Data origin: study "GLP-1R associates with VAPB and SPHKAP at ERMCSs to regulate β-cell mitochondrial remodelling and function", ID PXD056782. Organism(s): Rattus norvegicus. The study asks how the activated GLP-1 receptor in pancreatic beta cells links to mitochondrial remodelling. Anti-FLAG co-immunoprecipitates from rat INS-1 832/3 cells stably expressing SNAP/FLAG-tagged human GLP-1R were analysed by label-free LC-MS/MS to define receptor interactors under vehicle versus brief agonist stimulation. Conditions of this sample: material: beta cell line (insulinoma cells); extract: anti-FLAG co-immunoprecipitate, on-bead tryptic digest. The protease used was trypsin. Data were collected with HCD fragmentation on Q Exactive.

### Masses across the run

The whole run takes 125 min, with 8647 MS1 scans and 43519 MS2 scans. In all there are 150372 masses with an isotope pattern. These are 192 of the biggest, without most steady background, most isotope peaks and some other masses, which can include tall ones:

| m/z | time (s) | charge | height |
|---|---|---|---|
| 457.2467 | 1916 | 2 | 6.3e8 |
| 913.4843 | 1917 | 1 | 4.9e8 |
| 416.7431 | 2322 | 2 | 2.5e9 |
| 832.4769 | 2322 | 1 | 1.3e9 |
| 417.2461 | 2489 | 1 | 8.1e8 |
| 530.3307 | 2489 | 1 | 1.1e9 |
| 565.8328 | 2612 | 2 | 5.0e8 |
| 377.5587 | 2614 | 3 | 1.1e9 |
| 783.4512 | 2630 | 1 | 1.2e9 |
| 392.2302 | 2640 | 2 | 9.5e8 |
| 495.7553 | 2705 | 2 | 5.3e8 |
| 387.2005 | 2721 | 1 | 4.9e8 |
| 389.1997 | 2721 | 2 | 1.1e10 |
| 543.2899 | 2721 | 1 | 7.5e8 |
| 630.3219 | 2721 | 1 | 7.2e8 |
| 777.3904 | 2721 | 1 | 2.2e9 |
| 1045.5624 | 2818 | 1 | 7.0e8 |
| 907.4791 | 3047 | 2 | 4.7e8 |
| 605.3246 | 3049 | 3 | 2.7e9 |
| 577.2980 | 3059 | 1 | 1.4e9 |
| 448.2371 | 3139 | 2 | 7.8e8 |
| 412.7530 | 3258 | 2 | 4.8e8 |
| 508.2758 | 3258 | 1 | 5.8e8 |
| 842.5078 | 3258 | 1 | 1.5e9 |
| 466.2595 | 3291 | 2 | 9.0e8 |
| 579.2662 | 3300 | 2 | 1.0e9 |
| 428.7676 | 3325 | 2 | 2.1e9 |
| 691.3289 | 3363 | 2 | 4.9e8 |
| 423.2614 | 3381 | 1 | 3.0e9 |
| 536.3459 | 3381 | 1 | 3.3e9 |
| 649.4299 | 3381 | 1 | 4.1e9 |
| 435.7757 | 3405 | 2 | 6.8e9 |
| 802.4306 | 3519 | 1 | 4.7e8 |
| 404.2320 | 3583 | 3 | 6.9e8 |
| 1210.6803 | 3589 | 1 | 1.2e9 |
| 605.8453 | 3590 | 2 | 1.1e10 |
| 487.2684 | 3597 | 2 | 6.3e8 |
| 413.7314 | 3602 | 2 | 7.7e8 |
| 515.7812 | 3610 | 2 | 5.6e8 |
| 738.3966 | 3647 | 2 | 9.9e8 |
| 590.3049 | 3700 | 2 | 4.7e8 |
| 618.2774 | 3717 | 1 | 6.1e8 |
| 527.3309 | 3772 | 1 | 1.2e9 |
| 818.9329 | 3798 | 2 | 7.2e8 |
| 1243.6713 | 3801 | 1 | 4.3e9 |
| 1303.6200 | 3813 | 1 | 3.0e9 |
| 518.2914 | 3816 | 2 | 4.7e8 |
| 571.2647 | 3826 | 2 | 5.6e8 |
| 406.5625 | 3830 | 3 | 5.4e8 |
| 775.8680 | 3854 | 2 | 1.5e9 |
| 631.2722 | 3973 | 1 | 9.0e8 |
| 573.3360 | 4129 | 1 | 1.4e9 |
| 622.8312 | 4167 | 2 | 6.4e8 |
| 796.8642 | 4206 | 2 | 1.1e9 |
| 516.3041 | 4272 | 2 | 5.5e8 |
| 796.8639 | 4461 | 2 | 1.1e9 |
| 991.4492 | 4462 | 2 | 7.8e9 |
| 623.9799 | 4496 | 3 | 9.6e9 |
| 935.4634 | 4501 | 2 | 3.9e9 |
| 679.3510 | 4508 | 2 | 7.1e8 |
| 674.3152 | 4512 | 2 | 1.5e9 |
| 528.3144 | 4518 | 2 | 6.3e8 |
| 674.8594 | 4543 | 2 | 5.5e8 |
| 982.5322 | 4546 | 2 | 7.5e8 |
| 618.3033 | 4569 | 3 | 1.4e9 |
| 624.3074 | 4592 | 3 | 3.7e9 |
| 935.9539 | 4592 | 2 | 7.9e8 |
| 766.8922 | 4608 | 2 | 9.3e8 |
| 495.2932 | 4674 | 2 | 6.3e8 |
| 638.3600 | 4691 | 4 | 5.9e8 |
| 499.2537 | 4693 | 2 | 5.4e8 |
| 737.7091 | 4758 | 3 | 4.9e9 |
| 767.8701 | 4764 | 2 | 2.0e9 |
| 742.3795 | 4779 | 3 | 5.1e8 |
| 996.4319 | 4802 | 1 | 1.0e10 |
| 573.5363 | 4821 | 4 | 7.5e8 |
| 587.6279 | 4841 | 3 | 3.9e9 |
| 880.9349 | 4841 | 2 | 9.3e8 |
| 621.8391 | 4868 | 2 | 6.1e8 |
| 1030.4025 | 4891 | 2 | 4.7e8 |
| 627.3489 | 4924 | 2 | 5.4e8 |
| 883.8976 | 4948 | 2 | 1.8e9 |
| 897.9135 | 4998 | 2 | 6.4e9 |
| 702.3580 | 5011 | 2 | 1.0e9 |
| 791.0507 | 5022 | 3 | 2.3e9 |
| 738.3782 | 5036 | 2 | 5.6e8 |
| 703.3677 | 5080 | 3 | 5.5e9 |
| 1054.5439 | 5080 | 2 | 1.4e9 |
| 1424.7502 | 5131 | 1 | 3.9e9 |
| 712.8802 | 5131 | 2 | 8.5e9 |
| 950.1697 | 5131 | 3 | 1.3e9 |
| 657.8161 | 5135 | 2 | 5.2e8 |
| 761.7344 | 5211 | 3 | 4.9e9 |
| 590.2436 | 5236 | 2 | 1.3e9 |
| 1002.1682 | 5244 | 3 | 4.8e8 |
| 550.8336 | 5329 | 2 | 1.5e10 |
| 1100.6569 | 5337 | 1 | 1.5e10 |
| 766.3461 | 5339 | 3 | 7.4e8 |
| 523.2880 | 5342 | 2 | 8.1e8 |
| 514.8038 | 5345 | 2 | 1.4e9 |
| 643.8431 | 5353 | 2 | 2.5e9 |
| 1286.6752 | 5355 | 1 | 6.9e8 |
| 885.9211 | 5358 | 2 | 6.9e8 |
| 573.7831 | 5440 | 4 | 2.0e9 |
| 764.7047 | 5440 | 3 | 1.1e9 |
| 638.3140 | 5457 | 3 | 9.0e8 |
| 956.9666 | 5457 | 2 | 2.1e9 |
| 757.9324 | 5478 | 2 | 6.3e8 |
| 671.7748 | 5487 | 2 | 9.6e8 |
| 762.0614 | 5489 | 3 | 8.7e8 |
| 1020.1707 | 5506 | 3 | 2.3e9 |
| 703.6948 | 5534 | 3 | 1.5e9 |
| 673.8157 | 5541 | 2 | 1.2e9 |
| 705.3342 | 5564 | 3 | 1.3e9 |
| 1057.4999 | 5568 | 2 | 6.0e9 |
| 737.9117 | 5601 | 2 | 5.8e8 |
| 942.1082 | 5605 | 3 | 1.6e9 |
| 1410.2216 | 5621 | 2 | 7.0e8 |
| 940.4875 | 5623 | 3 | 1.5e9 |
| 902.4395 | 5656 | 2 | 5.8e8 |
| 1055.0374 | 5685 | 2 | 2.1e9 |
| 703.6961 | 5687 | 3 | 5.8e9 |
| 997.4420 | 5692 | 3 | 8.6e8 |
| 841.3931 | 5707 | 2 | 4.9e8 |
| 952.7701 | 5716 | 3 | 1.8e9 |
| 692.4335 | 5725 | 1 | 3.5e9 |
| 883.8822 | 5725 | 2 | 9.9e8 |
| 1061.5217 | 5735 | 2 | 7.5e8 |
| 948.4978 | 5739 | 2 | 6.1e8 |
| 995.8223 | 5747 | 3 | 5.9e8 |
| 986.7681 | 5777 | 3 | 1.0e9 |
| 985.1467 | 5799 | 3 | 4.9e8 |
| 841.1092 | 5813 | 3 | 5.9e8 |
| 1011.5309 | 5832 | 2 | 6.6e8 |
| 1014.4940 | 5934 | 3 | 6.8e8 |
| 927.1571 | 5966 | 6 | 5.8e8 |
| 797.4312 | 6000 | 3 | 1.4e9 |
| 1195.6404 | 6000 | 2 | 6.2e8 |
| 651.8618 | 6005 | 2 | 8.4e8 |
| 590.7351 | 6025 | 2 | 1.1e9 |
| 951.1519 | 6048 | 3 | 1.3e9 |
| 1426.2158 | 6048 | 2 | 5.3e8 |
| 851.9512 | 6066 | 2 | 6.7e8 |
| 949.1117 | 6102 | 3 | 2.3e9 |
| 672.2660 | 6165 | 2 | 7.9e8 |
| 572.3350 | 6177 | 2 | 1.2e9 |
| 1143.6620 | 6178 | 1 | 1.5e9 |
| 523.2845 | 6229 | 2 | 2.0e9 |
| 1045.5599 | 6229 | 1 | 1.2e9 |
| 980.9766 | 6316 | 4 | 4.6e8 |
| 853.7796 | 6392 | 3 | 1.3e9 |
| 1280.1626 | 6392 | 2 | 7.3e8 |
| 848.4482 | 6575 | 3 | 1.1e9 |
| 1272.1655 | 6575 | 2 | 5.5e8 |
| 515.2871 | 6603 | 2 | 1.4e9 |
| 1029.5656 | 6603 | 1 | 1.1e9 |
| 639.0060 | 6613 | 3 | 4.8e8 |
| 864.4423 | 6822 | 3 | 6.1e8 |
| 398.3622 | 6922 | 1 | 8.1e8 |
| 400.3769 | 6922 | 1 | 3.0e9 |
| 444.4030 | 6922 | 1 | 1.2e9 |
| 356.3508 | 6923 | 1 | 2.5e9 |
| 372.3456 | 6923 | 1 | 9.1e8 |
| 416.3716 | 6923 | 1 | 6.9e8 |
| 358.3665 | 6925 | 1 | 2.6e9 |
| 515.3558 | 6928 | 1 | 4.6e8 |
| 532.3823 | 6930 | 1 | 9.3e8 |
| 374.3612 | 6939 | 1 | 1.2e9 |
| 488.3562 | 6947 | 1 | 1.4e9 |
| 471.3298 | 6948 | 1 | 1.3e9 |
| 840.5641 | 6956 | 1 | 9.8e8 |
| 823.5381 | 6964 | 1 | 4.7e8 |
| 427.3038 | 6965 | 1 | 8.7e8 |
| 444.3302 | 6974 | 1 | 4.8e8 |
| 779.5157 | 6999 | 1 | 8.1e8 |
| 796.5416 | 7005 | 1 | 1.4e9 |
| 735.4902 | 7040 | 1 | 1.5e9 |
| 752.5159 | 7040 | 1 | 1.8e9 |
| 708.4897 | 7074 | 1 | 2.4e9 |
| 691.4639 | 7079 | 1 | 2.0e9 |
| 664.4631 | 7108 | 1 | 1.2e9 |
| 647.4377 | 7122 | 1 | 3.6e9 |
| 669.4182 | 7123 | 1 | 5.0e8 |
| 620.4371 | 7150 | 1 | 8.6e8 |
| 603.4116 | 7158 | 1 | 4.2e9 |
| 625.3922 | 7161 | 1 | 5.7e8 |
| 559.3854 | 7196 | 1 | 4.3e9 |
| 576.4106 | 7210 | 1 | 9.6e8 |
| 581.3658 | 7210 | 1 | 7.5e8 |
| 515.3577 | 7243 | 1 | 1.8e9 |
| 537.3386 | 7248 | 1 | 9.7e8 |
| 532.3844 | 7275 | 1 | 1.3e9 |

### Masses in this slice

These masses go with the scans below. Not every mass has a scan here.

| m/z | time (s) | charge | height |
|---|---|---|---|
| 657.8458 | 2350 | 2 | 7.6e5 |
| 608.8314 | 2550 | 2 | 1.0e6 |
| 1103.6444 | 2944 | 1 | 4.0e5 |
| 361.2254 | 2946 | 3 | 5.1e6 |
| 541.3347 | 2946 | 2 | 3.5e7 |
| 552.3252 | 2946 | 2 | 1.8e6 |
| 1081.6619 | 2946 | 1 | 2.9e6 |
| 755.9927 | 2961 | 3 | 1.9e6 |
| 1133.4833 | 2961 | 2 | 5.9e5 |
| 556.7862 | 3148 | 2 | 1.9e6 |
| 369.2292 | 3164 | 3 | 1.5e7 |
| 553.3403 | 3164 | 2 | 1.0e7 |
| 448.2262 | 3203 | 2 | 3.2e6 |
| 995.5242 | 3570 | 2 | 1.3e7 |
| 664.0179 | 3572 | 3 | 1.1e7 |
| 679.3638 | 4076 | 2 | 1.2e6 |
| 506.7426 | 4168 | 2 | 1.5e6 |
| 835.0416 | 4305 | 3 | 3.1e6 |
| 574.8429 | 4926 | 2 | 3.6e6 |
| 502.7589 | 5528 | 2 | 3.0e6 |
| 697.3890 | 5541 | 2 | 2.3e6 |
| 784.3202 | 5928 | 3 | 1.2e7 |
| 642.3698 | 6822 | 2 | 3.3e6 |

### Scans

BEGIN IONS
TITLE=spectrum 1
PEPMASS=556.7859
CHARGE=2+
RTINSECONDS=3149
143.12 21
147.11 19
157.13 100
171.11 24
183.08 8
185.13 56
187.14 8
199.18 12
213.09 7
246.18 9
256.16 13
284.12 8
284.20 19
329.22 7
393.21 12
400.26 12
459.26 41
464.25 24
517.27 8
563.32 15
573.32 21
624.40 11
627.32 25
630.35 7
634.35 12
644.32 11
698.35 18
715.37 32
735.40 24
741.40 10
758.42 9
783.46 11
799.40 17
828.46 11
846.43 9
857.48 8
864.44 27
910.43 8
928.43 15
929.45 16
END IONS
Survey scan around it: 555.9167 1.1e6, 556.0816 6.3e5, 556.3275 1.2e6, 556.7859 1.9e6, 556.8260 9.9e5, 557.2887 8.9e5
Potential peptides:
1) AIETAYAM[Oxidation]VK 99%
Fragment assignments: 147.11 [y1], 157.13 [a2], 185.13 [b2], 246.18 [y2], 329.22 [y3-CH4SO], 393.21 [y3], 400.26 [y4-CH4SO], 464.25 [y4], 563.32 [y5-CH4SO], 627.32 [y5], 634.35 [y6-CH4SO], 698.35 [y6], 735.40 [y7-CH4SO], 799.40 [y7], 864.44 [y8-CH4SO], 910.43 [y8-H2O], 928.43 [y8]
Looks chimeric with: AVLIAGQPGTGK, 2+, precursor 556.33. Ions: 171.11 [b2], 284.20 [b3], 459.26 [y5], 715.37 [y8], 828.46 [y9]

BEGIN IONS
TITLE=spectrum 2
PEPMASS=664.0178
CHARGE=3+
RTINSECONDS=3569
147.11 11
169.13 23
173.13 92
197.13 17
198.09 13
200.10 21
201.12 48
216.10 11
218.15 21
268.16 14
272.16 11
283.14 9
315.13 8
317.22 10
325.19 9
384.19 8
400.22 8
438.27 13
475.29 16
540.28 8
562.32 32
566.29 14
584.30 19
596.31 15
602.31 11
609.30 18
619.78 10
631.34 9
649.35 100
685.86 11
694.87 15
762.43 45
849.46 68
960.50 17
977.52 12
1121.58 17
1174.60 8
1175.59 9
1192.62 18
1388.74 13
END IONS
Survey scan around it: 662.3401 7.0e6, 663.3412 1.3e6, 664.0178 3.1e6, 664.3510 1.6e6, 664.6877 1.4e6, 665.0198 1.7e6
Potential peptides:
1) SIAQTTPVAGSQSLSSGTVAK 99%
Fragment assignments: 147.11 [y1], 169.13 [int(PV-CO)], 173.13 [a2], 197.13 [int(PV)], 198.09 [int(SQ-H2O)], 200.10 [int(AQ)], 201.12 [b2], 216.10 [int(SQ)], 218.15 [y2], 268.16 [int(PVA)], 272.16 [b3], 317.22 [y3], 325.19 [int(PVAG)], 400.22 [b4], 475.29 [y5], 540.28 [int(PVAGSQ)], 562.32 [y6], 584.30 [b6-H2O], 602.31 [b6], 631.34 [y7-H2O], 649.35 [y7], 685.86 [y15-H2O++], 694.87 [y15++], 762.43 [y8], 849.46 [y9], 960.50 [y10-NH3], 977.52 [y10], 1121.58 [y12], 1174.60 [y13-H2O], 1175.59 [y13-NH3], 1192.62 [y13], 1388.74 [y15]

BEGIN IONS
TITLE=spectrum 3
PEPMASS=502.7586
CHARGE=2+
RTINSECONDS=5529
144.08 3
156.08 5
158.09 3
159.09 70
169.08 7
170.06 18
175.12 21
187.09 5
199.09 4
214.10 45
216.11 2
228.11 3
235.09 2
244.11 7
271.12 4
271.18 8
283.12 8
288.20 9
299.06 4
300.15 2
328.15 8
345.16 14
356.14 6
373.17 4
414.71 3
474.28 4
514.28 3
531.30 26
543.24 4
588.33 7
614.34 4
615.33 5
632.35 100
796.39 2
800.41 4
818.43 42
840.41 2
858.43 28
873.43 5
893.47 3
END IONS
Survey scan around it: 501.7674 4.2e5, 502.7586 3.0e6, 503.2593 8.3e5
Potential peptides:
1) WWTGWIR 99%
Fragment assignments: 158.09 [y1-NH3], 159.09 [imm. W], 175.12 [y1], 216.11 [int(GW-CO)], 244.11 [int(GW)], 271.18 [y2-NH3], 288.20 [y2], 373.17 [b2], 474.28 [y3], 514.28 [y4-NH3], 531.30 [y4], 614.34 [y5-H2O], 615.33 [y5-NH3], 632.35 [y5], 800.41 [y6-H2O], 818.43 [y6]

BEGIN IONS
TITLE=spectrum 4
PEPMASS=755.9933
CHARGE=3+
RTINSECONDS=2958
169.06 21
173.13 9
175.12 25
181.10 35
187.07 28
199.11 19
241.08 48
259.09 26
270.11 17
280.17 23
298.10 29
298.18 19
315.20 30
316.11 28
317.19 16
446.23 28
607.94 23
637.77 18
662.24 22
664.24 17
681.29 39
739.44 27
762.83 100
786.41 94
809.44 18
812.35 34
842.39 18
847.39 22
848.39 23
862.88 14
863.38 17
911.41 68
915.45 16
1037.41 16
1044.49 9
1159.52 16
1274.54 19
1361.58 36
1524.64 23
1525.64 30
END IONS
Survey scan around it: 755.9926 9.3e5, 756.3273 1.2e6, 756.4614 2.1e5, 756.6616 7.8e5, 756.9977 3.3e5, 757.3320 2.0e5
Potential peptides:
1) EGEEPTVYSDDEEPKDEAAR 99%
Fragment assignments: 169.06 [b2-H2O], 175.12 [y1], 181.10 [int(PT-H2O)], 187.07 [b2], 199.11 [int(PT)], 241.08 [int(EE-H2O)], 259.09 [int(EE)], 280.17 [int(PTV-H2O)], 298.10 [b3-H2O], 298.18 [int(PTV)], 316.11 [b3], 317.19 [y3], 446.23 [y4], 637.77 [y11++], 681.29 [y12++], 762.83 [y13++], 786.41 [y7], 812.35 [y14++], 862.88 [y15++], 863.38 [y15++ isotope], 911.41 [y16++], 915.45 [y8], 1037.41 [b19-H2O++], 1044.49 [y9], 1159.52 [y10], 1274.54 [y11], 1361.58 [y12], 1524.64 [y13], 1525.64 [y13 isotope]

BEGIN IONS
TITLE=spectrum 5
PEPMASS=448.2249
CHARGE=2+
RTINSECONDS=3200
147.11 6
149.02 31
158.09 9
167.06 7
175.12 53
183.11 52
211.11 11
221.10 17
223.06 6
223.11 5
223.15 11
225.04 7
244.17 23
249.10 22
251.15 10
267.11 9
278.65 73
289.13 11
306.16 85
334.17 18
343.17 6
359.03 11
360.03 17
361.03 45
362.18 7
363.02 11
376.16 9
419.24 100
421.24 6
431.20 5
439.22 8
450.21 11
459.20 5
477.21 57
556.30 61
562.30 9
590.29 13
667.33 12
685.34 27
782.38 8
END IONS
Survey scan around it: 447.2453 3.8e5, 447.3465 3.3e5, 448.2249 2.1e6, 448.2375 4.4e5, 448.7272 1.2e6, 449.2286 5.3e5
Potential peptides:
1) [Gln->pyro-Glu]-QVEHIMR 99%
Fragment assignments: 158.09 [y1-NH3], 175.12 [y1], 183.11 [a2], 211.11 [b2], 223.15 [int(HI-CO)], 249.10 [int(EH-H2O)], 251.15 [int(HI)], 267.11 [int(EH)], 278.65 [y4++], 289.13 [y2-NH3], 306.16 [y2], 334.17 [y5-H2O++], 343.17 [y5++], 419.24 [y3], 439.22 [p-H2O++], 459.20 [b4-H2O], 477.21 [b4], 556.30 [y4], 562.30 [a5], 590.29 [b5], 667.33 [y5-H2O], 685.34 [y5]

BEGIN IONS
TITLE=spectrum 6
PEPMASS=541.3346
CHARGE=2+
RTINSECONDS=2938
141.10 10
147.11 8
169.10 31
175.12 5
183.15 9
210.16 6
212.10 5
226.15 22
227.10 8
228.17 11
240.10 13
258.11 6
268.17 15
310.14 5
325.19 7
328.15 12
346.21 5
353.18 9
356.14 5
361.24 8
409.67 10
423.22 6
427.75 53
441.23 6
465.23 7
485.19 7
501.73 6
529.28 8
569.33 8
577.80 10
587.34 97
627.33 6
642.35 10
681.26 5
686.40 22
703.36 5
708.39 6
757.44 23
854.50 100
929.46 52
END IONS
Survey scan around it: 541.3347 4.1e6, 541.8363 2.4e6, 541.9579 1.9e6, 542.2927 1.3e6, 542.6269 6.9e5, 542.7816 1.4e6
Potential peptides:
1) KVPAVPETLK 99%
Fragment assignments: 141.10 [int(PA-CO)], 147.11 [y1], 169.10 [int(PA)], 210.16 [b2-H2O], 227.10 [int(PE)], 228.17 [b2], 268.17 [int(VPA)], 310.14 [int(PET-H2O)], 328.15 [int(PET)], 361.24 [y3], 427.75 [y8++], 441.23 [int(PETL)], 569.33 [y5-H2O], 587.34 [y5], 686.40 [y6], 757.44 [y7], 854.50 [y8]

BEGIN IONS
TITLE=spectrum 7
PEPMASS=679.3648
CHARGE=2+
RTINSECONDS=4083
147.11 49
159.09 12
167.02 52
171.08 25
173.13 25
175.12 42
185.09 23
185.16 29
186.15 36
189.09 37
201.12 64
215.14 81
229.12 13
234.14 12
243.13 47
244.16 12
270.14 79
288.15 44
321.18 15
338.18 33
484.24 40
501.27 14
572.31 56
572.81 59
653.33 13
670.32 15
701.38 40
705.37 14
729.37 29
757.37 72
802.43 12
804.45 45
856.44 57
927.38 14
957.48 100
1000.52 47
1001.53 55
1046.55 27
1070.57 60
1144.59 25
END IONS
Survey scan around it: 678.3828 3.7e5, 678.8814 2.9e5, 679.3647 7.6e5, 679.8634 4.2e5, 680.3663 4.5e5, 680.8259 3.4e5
Potential peptides:
1) TSVLTVSSVYSSK 99%
Fragment assignments: 147.11 [y1], 171.08 [b2-H2O], 189.09 [b2], 234.14 [y2], 270.14 [b3-H2O], 288.15 [b3], 321.18 [y3], 484.24 [y4], 757.37 [y7], 856.44 [y8], 957.48 [y9], 1070.57 [y10]

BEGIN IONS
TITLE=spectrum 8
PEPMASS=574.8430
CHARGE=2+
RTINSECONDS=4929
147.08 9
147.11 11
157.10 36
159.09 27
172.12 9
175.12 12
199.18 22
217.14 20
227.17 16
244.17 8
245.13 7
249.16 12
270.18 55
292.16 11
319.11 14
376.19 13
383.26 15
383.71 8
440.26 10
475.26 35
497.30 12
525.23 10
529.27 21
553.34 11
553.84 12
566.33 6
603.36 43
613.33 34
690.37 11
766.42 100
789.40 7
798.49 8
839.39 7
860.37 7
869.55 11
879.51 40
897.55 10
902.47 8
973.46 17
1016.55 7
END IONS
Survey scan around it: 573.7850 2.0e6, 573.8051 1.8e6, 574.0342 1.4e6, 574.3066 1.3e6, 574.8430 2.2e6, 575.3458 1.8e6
Potential peptides:
1) [Carbamyl]-LLIYKVSNR 90%
Fragment assignments: 157.10 [b1], 175.12 [y1], 199.18 [int(LI-CO)], 227.17 [int(LI)], 270.18 [b2], 292.16 [int(YK)], 376.19 [y3], 383.26 [b3], 383.71 [y6++], 440.26 [y7++], 475.26 [y4], 566.33 [p-NH3++], 603.36 [y5], 766.42 [y6], 879.51 [y7]

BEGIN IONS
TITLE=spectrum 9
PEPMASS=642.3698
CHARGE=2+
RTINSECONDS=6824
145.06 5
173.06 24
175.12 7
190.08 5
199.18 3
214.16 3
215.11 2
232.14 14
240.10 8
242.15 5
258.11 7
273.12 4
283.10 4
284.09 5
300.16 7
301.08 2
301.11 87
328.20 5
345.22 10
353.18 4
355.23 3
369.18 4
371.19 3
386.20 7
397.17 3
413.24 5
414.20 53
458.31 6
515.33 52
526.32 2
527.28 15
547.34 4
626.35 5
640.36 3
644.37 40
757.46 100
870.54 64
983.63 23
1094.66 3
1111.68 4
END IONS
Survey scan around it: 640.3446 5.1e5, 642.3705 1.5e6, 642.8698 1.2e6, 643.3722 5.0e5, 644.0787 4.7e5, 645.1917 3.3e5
Potential peptides:
1) [Carbamyl]-EQLILEGLLGR 90%
Fragment assignments: 145.06 [a1], 173.06 [b1], 175.12 [y1], 214.16 [int(QL-CO)], 215.11 [y2-NH3], 232.14 [y2], 242.15 [int(QL)], 273.12 [a2], 283.10 [b2-H2O], 284.09 [b2-NH3], 300.16 [int(LEG)], 301.11 [b2], 328.20 [y3-NH3], 345.22 [y3], 355.23 [int(QLI)], 386.20 [a3], 397.17 [b3-NH3], 413.24 [int(ILEG)], 414.20 [b3], 458.31 [y4], 515.33 [y5], 527.28 [b4], 547.34 [y10-H2O++], 640.36 [b5], 644.37 [y6], 757.46 [y7], 870.54 [y8], 983.63 [y9], 1094.66 [y10-NH3], 1111.68 [y10]

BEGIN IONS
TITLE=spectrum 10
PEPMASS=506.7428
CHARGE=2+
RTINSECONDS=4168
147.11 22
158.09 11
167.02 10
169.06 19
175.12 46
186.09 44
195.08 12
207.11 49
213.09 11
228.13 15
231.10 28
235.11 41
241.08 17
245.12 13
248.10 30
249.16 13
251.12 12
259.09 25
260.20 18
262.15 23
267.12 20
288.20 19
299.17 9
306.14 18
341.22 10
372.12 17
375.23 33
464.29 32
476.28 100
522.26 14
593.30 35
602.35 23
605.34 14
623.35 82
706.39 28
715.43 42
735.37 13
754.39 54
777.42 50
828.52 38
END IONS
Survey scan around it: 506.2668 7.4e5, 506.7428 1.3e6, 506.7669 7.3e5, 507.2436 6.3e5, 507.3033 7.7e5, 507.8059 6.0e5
Potential peptides:
1) EEMFTLSR 99%
Fragment assignments: 158.09 [y1-NH3], 175.12 [y1], 231.10 [a2], 241.08 [b2-H2O], 245.12 [y2-NH3], 259.09 [b2], 262.15 [y2], 372.12 [b3-H2O], 375.23 [y3], 476.28 [y4], 605.34 [y5-H2O], 623.35 [y5], 754.39 [y6]

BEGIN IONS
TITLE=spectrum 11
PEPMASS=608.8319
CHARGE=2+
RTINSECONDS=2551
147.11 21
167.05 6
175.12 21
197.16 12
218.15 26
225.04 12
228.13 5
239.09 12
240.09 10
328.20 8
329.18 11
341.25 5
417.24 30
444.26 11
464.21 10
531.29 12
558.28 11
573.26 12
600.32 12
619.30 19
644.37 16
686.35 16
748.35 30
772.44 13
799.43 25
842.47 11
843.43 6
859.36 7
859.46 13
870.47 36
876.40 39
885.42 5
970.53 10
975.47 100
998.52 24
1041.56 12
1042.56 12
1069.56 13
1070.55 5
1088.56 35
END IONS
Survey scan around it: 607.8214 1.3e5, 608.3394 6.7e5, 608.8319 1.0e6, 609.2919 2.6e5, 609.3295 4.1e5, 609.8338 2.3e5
Potential peptides:
1) KIVQESDLER 99%
Fragment assignments: 175.12 [y1], 228.13 [int(VQ)], 341.25 [b3], 417.24 [y3], 600.32 [p-NH3++], 619.30 [y5], 748.35 [y6], 876.40 [y7], 975.47 [y8], 1070.55 [y9-H2O], 1088.56 [y9]

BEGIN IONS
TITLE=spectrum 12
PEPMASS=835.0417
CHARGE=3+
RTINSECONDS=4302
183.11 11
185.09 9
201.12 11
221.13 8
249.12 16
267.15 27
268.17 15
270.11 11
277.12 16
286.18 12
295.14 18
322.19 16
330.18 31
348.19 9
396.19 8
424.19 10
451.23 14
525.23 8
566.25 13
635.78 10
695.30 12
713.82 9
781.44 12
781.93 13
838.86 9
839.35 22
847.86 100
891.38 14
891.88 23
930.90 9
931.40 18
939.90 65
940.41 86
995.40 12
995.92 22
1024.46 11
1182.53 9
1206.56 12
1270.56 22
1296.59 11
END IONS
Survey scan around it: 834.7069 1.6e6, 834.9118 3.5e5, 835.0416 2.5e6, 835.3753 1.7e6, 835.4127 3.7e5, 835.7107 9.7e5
Potential peptides:
1) VTFFEPSPGDENGTSNKEDEFR picked at isotope +1 99%
Fragment assignments: 183.11 [b2-H2O], 185.09 [int(PS)], 201.12 [b2], 221.13 [int(TF-CO)], 249.12 [int(TF)], 267.15 [int(FF-CO)], 270.11 [int(PGD)], 277.12 [int(FE)], 295.14 [int(FF)], 322.19 [y2], 330.18 [b3-H2O], 348.19 [b3], 396.19 [int(TFF)], 424.19 [int(FFE)], 451.23 [y3], 525.23 [int(TFFE)], 566.25 [y4], 695.30 [y5], 838.86 [y15-H2O++], 839.35 [y15-NH3++], 847.86 [y15++], 891.38 [y16++], 891.88 [y16++ isotope], 930.90 [y17-H2O++], 931.40 [y17-NH3++], 939.90 [y17++], 940.41 [y17++ isotope], 995.92 [y18-NH3++], 1024.46 [y8], 1182.53 [y10], 1296.59 [y11]

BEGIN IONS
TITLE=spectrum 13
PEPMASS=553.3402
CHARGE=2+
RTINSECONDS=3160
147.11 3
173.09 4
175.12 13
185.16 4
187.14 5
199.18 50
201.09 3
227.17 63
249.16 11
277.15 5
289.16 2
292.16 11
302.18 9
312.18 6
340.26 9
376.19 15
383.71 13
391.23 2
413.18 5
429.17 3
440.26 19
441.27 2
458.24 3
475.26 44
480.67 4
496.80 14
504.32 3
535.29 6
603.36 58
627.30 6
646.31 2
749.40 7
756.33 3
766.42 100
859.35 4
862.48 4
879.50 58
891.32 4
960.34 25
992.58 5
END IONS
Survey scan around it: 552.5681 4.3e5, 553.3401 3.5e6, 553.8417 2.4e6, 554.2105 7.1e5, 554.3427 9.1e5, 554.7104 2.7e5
Compared with scan 8, this peptide measures about 43.01 Da lighter. Shared peaks include that scan's y1, y3, y4, y5, y6, y6++, y7 and y7++. Moved by the same mass: scan 8's b2 to 227.17, b3 to 340.26.
Potential peptides:
1) LLIYKVSNR 99%
Fragment assignments: 175.12 [y1], 199.18 [a2], 227.17 [b2], 249.16 [int(IY-CO)], 277.15 [int(IY)], 289.16 [y2], 292.16 [int(YK)], 302.18 [y5++], 340.26 [b3], 376.19 [y3], 383.71 [y6++], 391.23 [int(YKV)], 440.26 [y7++], 458.24 [y4-NH3], 475.26 [y4], 496.80 [y8++], 504.32 [int(IYKV)], 603.36 [y5], 749.40 [y6-NH3], 766.42 [y6], 862.48 [y7-NH3], 879.50 [y7], 992.58 [y8]

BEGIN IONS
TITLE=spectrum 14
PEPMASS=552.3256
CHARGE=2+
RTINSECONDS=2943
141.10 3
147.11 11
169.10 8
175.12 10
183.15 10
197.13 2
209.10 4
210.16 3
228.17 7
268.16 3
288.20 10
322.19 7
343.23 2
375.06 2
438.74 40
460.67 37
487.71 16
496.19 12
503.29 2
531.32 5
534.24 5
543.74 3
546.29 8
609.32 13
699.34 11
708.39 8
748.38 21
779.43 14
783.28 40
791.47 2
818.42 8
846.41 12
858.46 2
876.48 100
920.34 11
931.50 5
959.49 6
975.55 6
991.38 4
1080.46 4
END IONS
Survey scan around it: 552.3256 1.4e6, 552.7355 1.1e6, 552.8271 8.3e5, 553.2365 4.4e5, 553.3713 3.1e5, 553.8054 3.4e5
Against scan 6, the neutral mass is about 21.98 Da heavier. Recurring here: that scan's b2 and y1. Shifted by that mass, divided by the ion's charge: scan 6's y5 to 609.32, y6 to 708.39, y7 to 779.43, y8 to 876.48, y8++ to 438.74.
Potential peptides:
1) KVPAVPETLK with a sodium ion in place of a proton (+21.982 Da) (unlocalised) 90%
Fragment assignments: 141.10 [int(PA-CO)], 147.11 [y1], 169.10 [int(PA)], 197.13 [int(VP)], 210.16 [b2-H2O], 228.17 [b2], 268.16 [int(VPA)], 343.23 [y3-H2O], 438.74 [y8++], 609.32 [y5], 708.39 [y6], 779.43 [y7], 858.46 [y8-H2O], 876.48 [y8], 975.55 [y9]

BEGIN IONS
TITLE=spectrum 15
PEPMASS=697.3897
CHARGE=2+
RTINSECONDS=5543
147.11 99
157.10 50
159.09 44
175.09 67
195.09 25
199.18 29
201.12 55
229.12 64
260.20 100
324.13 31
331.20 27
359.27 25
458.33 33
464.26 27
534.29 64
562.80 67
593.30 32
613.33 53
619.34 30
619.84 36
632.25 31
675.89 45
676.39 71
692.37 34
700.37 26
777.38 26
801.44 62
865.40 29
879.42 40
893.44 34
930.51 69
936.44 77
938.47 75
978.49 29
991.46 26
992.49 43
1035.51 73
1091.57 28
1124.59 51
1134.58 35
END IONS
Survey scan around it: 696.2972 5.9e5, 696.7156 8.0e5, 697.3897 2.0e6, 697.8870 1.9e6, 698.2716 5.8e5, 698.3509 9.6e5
Potential peptides:
1) [Carbamyl]-LLGHEVEDVVIK 85%
Fragment assignments: 147.11 [y1], 157.10 [b1], 195.09 [int(GH)], 201.12 [int(EV-CO)], 229.12 [int(EV)], 260.20 [y2], 324.13 [int(GHE)], 359.27 [y3], 458.33 [y4], 464.26 [b4], 534.29 [y9++], 562.80 [y10++], 593.30 [b5], 619.34 [y11++], 619.84 [y11++ isotope], 692.37 [b6], 930.51 [y8], 936.44 [b8], 1035.51 [b9], 1124.59 [y10], 1134.58 [b10]

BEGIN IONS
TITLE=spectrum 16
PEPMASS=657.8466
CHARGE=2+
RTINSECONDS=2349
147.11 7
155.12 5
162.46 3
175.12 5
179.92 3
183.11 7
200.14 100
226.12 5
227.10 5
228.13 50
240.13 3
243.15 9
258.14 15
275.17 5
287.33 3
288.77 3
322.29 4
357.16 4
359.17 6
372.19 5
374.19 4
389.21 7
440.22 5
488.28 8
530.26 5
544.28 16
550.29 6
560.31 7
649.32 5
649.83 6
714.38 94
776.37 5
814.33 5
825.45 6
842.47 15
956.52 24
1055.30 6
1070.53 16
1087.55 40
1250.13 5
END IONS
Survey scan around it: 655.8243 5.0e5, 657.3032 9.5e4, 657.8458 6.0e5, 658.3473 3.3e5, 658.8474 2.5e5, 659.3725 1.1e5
Potential peptides:
1) NIMNKPEVNQK 99%
Fragment assignments: 147.11 [y1], 200.14 [a2], 227.10 [int(PE)], 228.13 [b2], 243.15 [int(NK)], 258.14 [y2-NH3], 275.17 [y2], 359.17 [b3], 372.19 [y3-NH3], 374.19 [int(MNK)], 389.21 [y3], 440.22 [int(PEVN)], 488.28 [y4], 544.28 [y9++], 714.38 [y6], 825.45 [y7-NH3], 842.47 [y7], 956.52 [y8], 1070.53 [y9-NH3], 1087.55 [y9]

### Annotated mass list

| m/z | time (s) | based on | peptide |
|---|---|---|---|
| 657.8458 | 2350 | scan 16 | NIMNKPEVNQK |
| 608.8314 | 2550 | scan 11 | KIVQESDLER |
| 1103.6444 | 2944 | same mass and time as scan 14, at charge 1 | KVPAVPETLK, carrying a sodium ion in place of a proton (+21.982 Da) at an undetermined site |
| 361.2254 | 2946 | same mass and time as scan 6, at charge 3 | KVPAVPETLK |
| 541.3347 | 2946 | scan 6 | KVPAVPETLK |
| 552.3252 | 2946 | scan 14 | KVPAVPETLK with a sodium ion in place of a proton (+21.982 Da); the site is not settled |
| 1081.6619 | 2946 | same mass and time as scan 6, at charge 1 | KVPAVPETLK |
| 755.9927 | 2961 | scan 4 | EGEEPTVYSDDEEPKDEAAR |
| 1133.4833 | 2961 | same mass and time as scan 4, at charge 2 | EGEEPTVYSDDEEPKDEAAR |
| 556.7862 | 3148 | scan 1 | AIETAYAM[Oxidation]VK |
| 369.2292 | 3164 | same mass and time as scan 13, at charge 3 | LLIYKVSNR |
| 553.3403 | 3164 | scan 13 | LLIYKVSNR |
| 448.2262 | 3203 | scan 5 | [Gln->pyro-Glu]-QVEHIMR |
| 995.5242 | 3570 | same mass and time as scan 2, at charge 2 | SIAQTTPVAGSQSLSSGTVAK |
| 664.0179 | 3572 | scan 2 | SIAQTTPVAGSQSLSSGTVAK |
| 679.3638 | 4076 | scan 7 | TSVLTVSSVYSSK |
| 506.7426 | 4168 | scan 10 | EEMFTLSR |
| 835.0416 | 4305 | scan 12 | VTFFEPSPGDENGTSNKEDEFR picked at isotope +1 |
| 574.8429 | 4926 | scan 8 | [Carbamyl]-LLIYKVSNR |
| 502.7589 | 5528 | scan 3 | WWTGWIR |
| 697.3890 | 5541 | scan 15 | [Carbamyl]-LLGHEVEDVVIK |
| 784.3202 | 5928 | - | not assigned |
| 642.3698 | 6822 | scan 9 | [Carbamyl]-EQLILEGLLGR |